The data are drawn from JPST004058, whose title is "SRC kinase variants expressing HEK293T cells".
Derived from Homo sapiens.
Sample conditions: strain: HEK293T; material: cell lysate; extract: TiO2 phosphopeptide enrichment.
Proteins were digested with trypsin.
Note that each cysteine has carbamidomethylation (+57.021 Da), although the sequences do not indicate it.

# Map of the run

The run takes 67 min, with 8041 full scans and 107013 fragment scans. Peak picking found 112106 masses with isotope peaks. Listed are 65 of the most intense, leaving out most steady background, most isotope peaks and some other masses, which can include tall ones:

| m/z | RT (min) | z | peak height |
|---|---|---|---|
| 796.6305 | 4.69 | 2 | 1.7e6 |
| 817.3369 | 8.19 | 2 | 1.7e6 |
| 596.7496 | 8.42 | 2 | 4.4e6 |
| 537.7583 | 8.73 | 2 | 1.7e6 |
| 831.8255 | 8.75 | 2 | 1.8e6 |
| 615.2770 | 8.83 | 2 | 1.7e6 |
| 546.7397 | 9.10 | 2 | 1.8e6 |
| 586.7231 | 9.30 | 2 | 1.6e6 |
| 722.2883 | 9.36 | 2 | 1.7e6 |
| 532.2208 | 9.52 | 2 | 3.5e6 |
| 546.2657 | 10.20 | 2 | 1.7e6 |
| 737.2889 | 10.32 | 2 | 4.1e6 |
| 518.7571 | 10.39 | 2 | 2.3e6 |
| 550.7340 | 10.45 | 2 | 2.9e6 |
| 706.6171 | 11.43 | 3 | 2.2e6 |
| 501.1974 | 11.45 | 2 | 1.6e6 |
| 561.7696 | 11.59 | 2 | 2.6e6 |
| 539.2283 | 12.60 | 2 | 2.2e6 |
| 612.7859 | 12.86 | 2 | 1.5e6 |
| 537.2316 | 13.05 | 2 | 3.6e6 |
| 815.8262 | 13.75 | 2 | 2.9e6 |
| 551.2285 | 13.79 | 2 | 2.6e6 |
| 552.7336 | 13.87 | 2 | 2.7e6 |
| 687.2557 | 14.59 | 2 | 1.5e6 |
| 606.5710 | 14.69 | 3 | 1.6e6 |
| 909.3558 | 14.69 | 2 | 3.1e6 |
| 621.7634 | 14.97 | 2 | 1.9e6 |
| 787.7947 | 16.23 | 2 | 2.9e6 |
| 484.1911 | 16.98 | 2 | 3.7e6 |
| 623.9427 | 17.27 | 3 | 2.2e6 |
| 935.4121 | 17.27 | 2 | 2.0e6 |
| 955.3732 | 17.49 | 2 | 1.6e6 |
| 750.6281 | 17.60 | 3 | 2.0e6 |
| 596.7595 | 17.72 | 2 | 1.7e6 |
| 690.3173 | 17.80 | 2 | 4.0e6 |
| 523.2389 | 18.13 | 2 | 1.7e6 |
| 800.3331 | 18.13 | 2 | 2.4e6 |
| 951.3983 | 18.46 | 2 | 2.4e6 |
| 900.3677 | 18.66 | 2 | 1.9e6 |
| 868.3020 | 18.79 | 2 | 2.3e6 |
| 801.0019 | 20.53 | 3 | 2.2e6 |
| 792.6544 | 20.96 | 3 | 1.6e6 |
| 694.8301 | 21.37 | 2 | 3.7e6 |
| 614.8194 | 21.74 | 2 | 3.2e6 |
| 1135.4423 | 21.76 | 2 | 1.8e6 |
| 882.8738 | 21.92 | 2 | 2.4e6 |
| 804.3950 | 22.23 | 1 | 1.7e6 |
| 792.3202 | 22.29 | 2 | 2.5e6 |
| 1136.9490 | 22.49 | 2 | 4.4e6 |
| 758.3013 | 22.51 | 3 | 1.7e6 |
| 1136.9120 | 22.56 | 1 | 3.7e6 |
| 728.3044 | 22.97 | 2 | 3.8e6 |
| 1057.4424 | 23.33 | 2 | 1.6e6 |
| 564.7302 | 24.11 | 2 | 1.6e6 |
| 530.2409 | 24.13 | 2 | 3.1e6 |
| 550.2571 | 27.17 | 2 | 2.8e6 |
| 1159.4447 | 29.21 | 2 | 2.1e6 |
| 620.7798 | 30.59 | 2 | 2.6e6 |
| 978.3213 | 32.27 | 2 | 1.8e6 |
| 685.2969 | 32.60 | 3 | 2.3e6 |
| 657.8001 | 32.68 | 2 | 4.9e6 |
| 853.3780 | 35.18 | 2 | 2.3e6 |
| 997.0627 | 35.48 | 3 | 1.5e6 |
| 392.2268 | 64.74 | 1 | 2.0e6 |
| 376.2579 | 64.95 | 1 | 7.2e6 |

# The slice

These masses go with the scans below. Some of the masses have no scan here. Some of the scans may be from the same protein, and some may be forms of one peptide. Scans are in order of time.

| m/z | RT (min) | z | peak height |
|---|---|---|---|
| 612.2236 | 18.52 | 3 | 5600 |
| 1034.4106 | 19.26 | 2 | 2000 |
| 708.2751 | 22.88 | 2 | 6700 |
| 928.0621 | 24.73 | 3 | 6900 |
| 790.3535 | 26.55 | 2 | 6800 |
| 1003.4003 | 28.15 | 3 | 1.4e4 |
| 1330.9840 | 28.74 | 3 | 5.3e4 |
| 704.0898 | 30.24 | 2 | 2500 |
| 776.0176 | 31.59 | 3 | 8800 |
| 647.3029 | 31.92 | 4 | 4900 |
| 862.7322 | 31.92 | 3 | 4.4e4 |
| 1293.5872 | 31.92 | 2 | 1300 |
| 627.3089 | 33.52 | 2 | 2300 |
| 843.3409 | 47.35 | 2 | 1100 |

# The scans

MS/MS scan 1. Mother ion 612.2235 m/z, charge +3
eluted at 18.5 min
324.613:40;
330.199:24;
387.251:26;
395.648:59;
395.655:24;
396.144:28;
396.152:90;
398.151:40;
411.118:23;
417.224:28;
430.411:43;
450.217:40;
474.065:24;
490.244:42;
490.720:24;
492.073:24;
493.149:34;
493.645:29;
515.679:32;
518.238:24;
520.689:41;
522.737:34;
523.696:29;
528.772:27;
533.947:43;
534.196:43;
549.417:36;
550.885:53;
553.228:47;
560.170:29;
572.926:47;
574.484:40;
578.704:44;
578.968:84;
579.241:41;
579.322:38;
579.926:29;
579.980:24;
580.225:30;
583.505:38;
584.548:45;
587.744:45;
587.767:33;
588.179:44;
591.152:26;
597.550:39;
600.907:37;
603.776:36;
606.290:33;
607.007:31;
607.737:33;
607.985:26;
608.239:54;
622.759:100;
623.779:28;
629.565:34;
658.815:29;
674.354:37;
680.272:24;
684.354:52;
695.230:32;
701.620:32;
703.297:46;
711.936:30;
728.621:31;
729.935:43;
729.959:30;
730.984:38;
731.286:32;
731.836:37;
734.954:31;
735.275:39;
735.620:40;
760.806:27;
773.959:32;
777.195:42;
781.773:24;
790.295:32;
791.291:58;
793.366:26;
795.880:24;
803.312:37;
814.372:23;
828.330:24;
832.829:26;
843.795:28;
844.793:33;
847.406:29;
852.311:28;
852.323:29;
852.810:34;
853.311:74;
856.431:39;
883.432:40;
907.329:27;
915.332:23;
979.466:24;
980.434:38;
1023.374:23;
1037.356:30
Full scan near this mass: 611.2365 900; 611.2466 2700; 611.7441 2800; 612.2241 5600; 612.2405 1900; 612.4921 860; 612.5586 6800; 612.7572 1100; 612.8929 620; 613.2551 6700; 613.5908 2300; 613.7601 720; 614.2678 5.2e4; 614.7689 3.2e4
Peak annotations: 395.648 y6++, 450.217 y4, 591.152 b4, 622.759 y10++, 790.295 y6, 843.795 y13-NH3++, 852.311 y13++, 852.810 y13++ M+1
Peptide call: MSY(ph)EPNKDPY(ph)GSMR (0.75); MS(ph)YEPNKDPY(ph)GSMR (0.10)
From: AT-rich interactive domain-containing protein 1A (ARID1A, O14497)

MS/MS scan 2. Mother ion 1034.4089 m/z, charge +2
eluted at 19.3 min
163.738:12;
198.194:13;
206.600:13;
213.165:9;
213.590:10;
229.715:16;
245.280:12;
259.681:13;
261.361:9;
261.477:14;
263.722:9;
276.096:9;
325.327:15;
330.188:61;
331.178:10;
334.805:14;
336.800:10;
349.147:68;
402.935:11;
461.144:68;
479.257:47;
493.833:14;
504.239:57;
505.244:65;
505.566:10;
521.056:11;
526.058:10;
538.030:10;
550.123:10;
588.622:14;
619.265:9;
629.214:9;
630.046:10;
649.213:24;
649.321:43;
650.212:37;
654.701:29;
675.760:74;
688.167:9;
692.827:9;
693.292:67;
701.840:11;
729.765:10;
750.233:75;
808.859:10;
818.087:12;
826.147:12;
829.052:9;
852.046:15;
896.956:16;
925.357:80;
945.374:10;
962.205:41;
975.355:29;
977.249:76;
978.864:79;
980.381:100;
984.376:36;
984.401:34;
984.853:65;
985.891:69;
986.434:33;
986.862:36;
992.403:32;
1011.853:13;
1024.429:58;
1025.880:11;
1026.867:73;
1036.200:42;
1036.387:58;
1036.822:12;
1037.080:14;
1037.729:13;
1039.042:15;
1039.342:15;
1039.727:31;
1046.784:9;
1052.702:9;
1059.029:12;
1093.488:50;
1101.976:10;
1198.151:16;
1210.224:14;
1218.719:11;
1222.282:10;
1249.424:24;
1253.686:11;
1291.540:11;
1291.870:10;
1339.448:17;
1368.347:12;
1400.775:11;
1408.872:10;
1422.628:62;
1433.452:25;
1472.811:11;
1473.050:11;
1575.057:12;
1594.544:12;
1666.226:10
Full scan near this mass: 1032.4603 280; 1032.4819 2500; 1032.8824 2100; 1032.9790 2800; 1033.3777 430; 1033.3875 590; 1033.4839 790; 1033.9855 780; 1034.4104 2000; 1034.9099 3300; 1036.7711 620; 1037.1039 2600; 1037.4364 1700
Peak annotations: 349.147 b3, 504.239 y6, 649.213 b5, 1025.880 precursor-NH3++, 1093.488 y12, 1339.448 b13
Peptide call: GYQGY(ph)PGGDYSGGPQDGGAGK (0.80)
From: AT-rich interactive domain-containing protein 1A (ARID1A, O14497), if the peptide is right

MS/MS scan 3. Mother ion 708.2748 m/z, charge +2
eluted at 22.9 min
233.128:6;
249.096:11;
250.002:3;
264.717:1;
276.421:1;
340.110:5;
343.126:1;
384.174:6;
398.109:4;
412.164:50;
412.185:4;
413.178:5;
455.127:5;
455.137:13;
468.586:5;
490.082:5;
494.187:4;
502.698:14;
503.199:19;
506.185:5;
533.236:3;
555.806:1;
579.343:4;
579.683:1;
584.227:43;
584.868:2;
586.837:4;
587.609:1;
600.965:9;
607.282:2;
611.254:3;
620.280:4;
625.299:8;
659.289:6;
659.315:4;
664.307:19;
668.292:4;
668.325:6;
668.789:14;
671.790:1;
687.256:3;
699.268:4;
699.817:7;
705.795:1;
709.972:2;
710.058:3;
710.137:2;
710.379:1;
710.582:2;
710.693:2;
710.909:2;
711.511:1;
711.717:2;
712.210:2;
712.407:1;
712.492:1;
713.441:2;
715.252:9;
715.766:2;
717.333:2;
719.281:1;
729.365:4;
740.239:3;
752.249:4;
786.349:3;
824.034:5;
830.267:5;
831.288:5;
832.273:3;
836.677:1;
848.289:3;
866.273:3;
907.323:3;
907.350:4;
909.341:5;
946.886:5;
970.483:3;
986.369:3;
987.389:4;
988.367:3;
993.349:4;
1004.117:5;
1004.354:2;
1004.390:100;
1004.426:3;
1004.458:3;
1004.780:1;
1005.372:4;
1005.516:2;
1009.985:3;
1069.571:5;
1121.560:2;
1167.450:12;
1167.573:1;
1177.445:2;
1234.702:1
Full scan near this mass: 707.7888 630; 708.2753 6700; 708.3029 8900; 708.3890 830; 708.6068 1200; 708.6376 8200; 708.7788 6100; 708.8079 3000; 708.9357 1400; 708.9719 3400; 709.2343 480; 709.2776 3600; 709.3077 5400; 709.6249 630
Peak annotations: 249.096 b2, 384.174 a3, 398.109 internal-PY(ph)G, 412.164 b3, 494.187 y8-NH3++, 502.698 y8++, 533.236 y4-NH3, 584.227 y9++, 607.282 y5, 659.289 precursor-H3PO4++, 664.307 y6, 699.268 precursor-H2O++, 715.252 internal-PY(ph)GGPY, 752.249 b5, 848.289 b7-H2O, 866.273 b7, 907.323 y7, 986.369 y8-H2O, 1004.390 y8, 1167.450 y9
Peptide call: (pyro)-QHYPY(ph)GGPYDR (0.99)
From: AT-rich interactive domain-containing protein 1A (ARID1A, O14497)

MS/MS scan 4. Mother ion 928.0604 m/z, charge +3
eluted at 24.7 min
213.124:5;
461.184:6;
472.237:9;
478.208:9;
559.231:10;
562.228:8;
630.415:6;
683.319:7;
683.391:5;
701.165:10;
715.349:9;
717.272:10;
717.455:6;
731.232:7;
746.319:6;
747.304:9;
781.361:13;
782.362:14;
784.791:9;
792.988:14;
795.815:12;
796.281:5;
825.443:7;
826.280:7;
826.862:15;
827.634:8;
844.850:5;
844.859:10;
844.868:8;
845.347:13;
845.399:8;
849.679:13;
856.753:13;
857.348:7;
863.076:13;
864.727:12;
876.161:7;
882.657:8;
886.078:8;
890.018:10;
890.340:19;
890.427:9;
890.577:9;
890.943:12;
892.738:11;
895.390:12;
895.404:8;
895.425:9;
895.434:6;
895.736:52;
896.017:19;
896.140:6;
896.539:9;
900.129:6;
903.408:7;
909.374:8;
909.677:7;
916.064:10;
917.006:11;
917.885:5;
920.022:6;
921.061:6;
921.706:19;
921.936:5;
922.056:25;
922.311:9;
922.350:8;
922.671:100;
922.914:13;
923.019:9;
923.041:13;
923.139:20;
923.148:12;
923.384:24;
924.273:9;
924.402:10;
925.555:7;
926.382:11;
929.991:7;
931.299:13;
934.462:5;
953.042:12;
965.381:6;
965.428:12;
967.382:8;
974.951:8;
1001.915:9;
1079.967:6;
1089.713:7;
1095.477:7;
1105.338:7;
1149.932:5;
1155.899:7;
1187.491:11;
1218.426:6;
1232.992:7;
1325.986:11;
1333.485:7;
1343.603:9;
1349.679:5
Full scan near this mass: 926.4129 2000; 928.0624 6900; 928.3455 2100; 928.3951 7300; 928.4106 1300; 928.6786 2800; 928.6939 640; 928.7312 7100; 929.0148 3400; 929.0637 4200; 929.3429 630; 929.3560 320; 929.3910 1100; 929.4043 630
Peak annotations: 461.184 y4-NH3, 478.208 y4, 562.228 y5-NH3, 683.391 b6-H3PO4, 717.272 b12++, 746.319 b14-H3PO4++, 781.361 b6, 844.850 b15++, 895.404 precursor-H3PO4+++, 909.374 b16++, 917.885 b17-H3PO4++, 922.056 precursor-H2O+++, 1187.491 y22++, 1232.992 b22++
Peptide call: KLS(ph)SERPSS(ph)DGEGVVEN(deam)GITTCNGK (0.70)
From: Actin filament-associated protein 1 (AFAP1, Q8N556), if the peptide is right

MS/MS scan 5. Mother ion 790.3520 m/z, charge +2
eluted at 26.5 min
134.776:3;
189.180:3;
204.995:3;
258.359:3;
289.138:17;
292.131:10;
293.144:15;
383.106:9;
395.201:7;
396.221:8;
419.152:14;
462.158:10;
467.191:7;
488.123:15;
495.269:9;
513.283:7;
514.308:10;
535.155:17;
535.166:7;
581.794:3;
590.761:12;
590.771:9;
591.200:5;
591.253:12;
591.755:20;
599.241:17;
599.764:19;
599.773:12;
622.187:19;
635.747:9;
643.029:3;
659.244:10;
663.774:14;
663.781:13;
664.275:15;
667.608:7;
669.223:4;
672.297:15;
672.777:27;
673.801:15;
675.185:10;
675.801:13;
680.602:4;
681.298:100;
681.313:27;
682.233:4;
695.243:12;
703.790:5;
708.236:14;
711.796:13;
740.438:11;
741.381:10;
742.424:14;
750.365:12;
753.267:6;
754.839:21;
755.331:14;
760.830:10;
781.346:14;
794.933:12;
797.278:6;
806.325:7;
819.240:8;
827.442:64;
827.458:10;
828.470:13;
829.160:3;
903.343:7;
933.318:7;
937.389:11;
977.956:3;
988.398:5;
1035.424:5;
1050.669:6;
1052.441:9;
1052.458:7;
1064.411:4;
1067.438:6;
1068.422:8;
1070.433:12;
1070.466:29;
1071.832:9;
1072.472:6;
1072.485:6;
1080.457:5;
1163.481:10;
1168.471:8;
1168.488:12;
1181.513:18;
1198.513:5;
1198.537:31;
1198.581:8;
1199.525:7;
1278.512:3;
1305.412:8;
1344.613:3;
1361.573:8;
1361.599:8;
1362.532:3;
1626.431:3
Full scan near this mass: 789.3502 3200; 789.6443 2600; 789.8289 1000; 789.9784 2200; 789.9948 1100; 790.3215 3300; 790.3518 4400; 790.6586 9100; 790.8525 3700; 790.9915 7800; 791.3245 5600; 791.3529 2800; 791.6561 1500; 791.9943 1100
Peak annotations: 395.201 y3-NH3, 495.269 y4-H2O, 513.283 y4, 590.761 y9-H2O++, 591.253 y9-NH3++, 599.764 y9++, 672.297 y10-H2O++, 672.777 y10-NH3++, 681.298 y10++, 682.233 internal-FYQY(ph), 741.381 precursor-H3PO4++, 753.267 b5, 754.839 y11++, 781.346 precursor-H2O++, 827.442 y7, 1052.458 y8-H2O, 1067.438 b8, 1070.466 y8, 1168.471 b9, 1181.513 y9-NH3, 1198.537 y9, 1278.512 b10-H2O, 1361.599 y10
Peptide call: AFYQY(ph)SNLTQHK (0.99)
From: Zinc finger protein 724 (ZNF724, A8MTY0)

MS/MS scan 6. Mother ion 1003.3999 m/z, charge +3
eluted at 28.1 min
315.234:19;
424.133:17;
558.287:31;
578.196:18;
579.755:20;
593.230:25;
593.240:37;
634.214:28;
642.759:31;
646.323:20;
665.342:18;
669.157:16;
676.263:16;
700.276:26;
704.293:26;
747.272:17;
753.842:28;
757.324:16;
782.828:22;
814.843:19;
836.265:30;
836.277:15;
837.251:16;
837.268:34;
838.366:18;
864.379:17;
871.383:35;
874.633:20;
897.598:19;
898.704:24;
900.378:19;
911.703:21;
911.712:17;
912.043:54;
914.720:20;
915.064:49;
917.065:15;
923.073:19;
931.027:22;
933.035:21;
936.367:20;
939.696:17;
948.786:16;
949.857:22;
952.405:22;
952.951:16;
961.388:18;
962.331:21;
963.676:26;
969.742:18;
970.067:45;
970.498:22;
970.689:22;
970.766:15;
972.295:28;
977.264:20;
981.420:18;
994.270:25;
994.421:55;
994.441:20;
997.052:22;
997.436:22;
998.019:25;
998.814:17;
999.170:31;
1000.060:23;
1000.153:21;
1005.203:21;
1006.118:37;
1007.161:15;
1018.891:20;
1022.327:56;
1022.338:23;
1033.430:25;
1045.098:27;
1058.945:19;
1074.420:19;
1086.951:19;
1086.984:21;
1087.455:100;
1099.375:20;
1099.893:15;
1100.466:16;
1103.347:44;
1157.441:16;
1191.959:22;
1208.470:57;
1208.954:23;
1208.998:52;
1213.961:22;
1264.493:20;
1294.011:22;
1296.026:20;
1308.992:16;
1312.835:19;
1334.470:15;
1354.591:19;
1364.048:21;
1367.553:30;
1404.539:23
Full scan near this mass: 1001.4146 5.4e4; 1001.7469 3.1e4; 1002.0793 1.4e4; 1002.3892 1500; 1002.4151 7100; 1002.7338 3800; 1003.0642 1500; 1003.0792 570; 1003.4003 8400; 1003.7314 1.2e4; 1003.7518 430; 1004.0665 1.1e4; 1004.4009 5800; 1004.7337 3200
Peak annotations: 558.287 y5, 579.755 y10++, 593.240 b5, 836.265 b6, 838.366 y7-NH3, 911.703 y25+++, 912.043 y25+++ M+1, 1022.338 b8, 1086.951 y21++, 1208.470 y22++
Peptide call: DCFGLY(ph)GEPSEGTTGQAESSCHPGEQK (0.60)
From: Nuclear receptor coactivator 2 (NCOA2, Q15596), if the peptide is right

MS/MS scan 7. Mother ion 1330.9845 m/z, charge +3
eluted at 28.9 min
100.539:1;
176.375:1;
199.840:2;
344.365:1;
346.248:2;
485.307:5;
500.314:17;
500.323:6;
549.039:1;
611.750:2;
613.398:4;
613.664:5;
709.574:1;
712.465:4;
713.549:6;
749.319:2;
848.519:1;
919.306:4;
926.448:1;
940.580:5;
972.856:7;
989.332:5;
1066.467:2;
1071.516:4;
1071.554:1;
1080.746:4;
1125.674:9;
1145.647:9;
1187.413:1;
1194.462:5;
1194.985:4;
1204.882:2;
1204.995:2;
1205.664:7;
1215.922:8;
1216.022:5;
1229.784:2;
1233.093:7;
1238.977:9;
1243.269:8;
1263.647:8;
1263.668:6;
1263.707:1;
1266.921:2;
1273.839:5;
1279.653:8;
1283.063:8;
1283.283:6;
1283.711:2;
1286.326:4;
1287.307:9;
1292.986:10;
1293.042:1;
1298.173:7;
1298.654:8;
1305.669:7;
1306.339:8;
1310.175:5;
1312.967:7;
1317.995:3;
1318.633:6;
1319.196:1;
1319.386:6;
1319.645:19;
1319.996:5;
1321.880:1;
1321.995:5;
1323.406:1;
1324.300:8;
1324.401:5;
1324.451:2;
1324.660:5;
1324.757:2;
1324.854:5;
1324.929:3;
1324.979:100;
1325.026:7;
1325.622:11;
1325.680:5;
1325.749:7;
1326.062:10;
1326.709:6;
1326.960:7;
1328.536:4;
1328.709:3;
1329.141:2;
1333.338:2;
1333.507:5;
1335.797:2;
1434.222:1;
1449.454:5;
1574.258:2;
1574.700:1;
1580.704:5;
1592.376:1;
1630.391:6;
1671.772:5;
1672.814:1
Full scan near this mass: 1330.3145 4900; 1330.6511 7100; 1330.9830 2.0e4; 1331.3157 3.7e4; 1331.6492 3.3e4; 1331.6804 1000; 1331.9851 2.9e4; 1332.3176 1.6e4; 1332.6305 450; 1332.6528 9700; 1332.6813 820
Peak annotations: none made
Peptide call: no confident match

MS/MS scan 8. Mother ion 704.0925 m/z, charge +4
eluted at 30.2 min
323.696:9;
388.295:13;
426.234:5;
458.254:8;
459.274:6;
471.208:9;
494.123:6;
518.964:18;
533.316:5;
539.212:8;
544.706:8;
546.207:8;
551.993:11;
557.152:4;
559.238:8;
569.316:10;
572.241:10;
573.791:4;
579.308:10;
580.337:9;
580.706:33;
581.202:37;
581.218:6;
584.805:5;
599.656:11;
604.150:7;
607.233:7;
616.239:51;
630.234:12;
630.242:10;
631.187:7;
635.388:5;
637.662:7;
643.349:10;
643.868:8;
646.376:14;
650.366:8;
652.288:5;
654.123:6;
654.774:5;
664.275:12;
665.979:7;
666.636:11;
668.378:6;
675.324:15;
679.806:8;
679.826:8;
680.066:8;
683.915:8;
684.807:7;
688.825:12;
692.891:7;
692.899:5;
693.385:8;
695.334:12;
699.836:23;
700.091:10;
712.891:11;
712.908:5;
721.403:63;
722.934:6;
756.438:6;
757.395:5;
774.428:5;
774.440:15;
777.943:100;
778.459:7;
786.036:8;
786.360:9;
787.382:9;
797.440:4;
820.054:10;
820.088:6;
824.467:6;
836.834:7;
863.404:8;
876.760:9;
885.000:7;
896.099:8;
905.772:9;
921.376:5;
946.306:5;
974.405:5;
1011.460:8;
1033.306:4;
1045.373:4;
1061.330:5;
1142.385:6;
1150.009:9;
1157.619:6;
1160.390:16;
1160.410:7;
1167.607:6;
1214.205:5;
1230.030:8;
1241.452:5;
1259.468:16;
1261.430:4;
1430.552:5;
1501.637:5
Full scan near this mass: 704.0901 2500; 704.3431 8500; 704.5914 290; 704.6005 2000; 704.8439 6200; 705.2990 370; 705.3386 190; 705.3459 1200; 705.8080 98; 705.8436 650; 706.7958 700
Peak annotations: 323.696 y5++, 388.295 y3, 458.254 b4, 518.964 y14+++, 551.993 y15+++, 579.308 y10++, 580.706 b8++, 581.202 b8++ M+1, 630.234 b9++, 643.349 y11++, 646.376 y5, 692.891 y12++, 699.836 precursor-NH3++++, 700.091 precursor-NH3++++ M+1, 712.891 y13-NH3++, 721.403 y13++, 756.438 y6-H2O, 757.395 y6-NH3, 774.440 y6, 777.943 y14++, 786.036 y19+++, 885.000 y16++, 1011.460 b17-H2O++, 1045.373 b7, 1142.385 b8-H2O, 1157.619 y10, 1160.390 b8, 1241.452 b9-H2O, 1259.468 b9
Peptide call: VKETTY(ph)Y(ph)DVLGVKPNATQEELKK (0.95)
From: DnaJ homolog subfamily A member 1 (DNAJA1, P31689)

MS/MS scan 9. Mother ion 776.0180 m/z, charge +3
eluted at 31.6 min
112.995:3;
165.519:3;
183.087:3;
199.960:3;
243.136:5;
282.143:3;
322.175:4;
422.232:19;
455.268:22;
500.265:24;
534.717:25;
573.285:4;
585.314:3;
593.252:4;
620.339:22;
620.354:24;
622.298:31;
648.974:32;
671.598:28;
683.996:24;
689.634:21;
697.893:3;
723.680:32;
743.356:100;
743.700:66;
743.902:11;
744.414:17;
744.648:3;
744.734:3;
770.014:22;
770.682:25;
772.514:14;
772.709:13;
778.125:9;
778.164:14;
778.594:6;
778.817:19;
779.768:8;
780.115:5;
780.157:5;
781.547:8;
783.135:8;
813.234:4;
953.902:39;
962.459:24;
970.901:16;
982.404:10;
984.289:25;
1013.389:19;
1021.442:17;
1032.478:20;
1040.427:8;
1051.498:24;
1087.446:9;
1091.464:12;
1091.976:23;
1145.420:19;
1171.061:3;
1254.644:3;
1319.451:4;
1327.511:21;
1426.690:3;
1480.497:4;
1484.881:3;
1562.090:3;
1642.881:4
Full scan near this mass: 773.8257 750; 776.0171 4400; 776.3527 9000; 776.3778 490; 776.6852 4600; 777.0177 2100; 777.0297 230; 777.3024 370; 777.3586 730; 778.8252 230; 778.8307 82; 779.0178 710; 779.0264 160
Peak annotations: 455.268 b4-H3PO4, 500.265 y8++, 620.339 y5, 622.298 y10++, 743.356 precursor-H3PO4+++, 770.014 precursor-H2O+++, 953.902 b16++, 970.901 y16++, 982.404 b8, 1021.442 y17++, 1327.511 b11
Peptide call: RKTS(ph)DANETEDHLESLICK (0.70); RKT(ph)SDANETEDHLESLICK (0.10); RKTSDANET(ph)EDHLESLICK (0.05)
From: Nuclear cap-binding protein subunit 1 (NCBP1, Q09161)

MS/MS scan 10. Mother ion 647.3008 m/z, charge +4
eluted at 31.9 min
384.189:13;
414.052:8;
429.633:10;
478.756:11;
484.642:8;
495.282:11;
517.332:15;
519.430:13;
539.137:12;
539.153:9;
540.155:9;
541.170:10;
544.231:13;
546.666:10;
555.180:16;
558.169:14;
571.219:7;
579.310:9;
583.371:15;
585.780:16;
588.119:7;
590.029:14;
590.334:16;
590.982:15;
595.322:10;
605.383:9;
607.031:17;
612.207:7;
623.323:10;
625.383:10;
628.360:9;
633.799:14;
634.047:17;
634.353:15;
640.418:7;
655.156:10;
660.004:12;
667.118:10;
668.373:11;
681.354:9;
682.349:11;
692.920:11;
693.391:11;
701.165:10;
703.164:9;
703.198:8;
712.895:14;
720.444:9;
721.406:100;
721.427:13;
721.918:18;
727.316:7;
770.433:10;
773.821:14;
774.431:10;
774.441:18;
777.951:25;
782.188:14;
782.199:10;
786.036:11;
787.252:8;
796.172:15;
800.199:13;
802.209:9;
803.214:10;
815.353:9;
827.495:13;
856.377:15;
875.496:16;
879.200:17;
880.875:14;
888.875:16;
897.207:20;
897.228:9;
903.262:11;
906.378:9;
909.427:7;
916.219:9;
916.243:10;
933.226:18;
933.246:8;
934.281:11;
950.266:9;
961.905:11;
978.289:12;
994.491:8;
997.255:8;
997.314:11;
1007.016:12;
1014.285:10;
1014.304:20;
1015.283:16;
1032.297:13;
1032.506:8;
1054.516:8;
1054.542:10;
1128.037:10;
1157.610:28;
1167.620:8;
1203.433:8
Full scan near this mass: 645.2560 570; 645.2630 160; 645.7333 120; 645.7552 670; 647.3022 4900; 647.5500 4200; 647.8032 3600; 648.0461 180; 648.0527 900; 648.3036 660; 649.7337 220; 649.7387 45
Compared with scan 8, this peptide measures about 227.17 Da lighter. Shared peaks include scan 8's y6, y10, y10++, y13++, y14++ and y19+++. Shifted by that mass: that scan's b8 to 933.226 (b6 here), b9 to 1032.297 (b7 here).
Peak annotations: 384.189 internal-PNAT, 517.332 y4, 571.219 internal-Y(ph)DVL, 579.310 y10++, 588.119 internal-TY(ph)Y(ph), 590.334 y16+++, 628.360 y5-H2O, 634.353 y11-H2O++, 701.165 internal-Y(ph)Y(ph)DV, 712.895 y13-NH3++, 721.406 y13++, 774.431 y6, 777.951 y14++, 786.036 y19+++, 800.199 b5-H2O, 827.495 y15++, 875.496 y7, 933.226 b6, 961.905 b16-H2O++, 1014.285 b7-H2O, 1032.297 b7, 1128.037 y18++, 1157.610 y10
Peptide call: ETTY(ph)Y(ph)DVLGVKPNATQEELKK (0.95)
From: DnaJ homolog subfamily A member 1 (DNAJA1, P31689)

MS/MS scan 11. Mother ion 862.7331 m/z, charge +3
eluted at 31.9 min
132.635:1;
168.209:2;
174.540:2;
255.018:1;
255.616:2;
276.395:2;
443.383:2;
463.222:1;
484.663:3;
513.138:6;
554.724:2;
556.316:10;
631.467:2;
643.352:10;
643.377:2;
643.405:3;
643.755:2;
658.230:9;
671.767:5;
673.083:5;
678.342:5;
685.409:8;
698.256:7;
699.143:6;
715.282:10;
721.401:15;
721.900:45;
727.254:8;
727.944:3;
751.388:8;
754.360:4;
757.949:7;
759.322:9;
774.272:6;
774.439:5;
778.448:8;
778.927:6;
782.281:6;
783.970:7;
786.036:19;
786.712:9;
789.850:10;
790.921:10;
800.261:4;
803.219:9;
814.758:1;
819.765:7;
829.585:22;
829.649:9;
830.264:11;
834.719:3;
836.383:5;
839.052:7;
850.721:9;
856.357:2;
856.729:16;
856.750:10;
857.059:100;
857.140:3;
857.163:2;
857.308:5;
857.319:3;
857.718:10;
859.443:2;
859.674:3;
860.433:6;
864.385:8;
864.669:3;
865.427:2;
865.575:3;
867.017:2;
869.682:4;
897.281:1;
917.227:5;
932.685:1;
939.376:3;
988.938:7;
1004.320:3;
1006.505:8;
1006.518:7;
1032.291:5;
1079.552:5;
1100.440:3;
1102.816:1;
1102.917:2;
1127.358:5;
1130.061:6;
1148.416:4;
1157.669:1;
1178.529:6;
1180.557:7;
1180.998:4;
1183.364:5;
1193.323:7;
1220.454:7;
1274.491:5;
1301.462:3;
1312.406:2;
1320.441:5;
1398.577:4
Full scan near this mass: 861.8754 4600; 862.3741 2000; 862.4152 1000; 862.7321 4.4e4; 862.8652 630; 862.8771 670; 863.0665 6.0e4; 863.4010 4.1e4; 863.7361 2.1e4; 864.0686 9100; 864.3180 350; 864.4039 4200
Same neutral mass as scan 10, at another charge and at about the same time. The peaks in common include that scan's b7, y6 and y13++.
Peak annotations: 643.352 y11++, 715.282 b11++, 721.401 y13++, 774.439 y6, 856.357 b14++, 856.729 precursor-H2O+++, 857.059 precursor-NH3+++, 1006.505 y17++, 1032.291 b7, 1127.358 b8-H2O, 1178.529 y19++, 1301.462 b10
Peptide call: ETTY(ph)Y(ph)DVLGVKPNATQEELKK (0.90)
From: DnaJ homolog subfamily A member 1 (DNAJA1, P31689)

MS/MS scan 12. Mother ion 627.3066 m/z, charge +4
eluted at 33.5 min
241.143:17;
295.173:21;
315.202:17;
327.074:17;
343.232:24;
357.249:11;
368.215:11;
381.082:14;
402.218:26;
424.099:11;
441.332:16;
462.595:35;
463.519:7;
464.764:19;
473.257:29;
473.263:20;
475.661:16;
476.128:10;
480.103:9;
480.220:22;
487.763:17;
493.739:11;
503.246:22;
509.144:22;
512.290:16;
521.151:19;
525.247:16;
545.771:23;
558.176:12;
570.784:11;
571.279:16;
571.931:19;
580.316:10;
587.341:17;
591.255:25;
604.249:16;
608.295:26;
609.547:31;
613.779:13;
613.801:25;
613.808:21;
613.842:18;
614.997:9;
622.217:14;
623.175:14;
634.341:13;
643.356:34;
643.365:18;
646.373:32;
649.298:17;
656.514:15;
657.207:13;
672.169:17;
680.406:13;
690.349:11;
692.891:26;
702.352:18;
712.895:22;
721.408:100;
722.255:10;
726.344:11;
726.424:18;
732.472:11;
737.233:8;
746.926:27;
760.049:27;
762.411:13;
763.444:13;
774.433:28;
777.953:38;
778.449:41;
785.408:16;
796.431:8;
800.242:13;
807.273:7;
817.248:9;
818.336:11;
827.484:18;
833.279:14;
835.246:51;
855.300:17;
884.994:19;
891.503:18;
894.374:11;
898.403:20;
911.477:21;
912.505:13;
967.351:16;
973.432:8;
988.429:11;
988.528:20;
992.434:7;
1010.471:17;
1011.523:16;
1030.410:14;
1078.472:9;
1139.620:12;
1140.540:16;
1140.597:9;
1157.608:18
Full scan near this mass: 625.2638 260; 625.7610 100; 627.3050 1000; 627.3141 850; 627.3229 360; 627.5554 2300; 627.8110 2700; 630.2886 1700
Peak annotations: 464.764 y8-H2O++, 623.175 internal-TY(ph)YD, 643.356 y11++, 646.373 y5, 692.891 y12++, 712.895 y13-NH3++, 721.408 y13++, 774.433 y6, 777.953 y14++, 778.449 y14++ M+1, 827.484 y15++, 835.246 b6-H2O, 884.994 y16++, 1139.620 y10-H2O, 1140.597 y10-NH3, 1157.608 y10
Peptide call: ETTY(ph)YDVLGVKPNATQEELKK (0.45); ETTYY(ph)DVLGVKPNATQEELKK (0.35)
From: DnaJ homolog subfamily A member 1 (DNAJA1, P31689)

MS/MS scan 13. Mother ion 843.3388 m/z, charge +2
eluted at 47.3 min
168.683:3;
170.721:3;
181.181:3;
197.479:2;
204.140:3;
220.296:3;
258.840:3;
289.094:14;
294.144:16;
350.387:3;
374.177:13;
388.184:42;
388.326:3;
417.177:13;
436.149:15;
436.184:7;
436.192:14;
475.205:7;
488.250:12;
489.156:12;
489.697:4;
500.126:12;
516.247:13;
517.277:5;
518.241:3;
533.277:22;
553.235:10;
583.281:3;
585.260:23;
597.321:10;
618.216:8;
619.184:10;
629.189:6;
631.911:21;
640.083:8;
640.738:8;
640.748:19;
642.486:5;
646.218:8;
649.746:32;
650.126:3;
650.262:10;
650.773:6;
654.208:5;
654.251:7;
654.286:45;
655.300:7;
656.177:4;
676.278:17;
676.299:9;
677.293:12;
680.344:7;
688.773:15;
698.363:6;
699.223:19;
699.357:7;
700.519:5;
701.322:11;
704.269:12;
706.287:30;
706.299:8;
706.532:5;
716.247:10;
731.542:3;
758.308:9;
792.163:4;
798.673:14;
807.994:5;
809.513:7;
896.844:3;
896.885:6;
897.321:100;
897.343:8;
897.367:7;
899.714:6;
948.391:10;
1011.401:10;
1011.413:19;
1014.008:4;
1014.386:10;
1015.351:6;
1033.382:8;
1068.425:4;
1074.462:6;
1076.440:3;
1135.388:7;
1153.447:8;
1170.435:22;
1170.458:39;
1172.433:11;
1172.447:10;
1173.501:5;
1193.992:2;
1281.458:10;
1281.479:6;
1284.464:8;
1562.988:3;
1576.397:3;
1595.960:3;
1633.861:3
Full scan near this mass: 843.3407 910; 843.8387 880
Peak annotations: 388.184 b3, 436.184 y3, 488.250 a4, 516.247 b4, 640.748 y9-H2O++, 649.746 y9++, 654.286 y5, 676.278 b5, 706.299 y10++, 897.321 y6, 1014.386 b7-H2O, 1015.351 b7-NH3, 1170.435 y8, 1281.458 y9-NH3
Peptide call: (pyro)-QYIQCLY(ph)AFECK (0.99)
From: AT-rich interactive domain-containing protein 1A (ARID1A, O14497)

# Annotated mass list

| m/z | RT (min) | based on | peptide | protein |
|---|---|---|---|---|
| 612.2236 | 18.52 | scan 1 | MSY(ph)EPNKDPY(ph)GSMR (site uncertain) | ARID1A |
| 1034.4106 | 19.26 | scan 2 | GYQGY(ph)PGGDYSGGPQDGGAGK (uncertain) | ARID1A, if the peptide is right |
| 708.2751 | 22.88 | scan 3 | (pyro)-QHYPY(ph)GGPYDR | ARID1A |
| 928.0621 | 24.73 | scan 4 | KLS(ph)SERPSS(ph)DGEGVVEN(deam)GITTCNGK (uncertain) | AFAP1, if the peptide is right |
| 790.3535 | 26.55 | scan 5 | AFYQY(ph)SNLTQHK | ZNF724 |
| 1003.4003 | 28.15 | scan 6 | DCFGLY(ph)GEPSEGTTGQAESSCHPGEQK (uncertain) | NCOA2, if the peptide is right |
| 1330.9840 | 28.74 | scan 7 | unassigned | - |
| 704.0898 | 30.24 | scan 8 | VKETTY(ph)Y(ph)DVLGVKPNATQEELKK | DNAJA1 |
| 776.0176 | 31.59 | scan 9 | RKTS(ph)DANETEDHLESLICK (site uncertain) | NCBP1 |
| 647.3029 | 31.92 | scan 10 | ETTY(ph)Y(ph)DVLGVKPNATQEELKK | DNAJA1 |
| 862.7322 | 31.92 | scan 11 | ETTY(ph)Y(ph)DVLGVKPNATQEELKK | DNAJA1 |
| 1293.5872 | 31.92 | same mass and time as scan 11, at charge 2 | ETTY(ph)Y(ph)DVLGVKPNATQEELKK | DNAJA1 |
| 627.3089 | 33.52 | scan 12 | ETTY(ph)YDVLGVKPNATQEELKK (site uncertain) | DNAJA1 |
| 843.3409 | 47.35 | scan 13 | (pyro)-QYIQCLY(ph)AFECK | ARID1A |

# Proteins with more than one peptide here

- Scans 1, 3 and 13: 3 peptides of AT-rich interactive domain-containing protein 1A (ARID1A, O14497). These scans cover residues 1095-1106, 1224-1237 and 1277-1287 of its 2285 residues. Scan 2 may belong here too.
- Scans 8, 10, 11 and 12: 2 peptides of DnaJ homolog subfamily A member 1 (DNAJA1, P31689). These scans cover residues 2-24 of its 397 residues.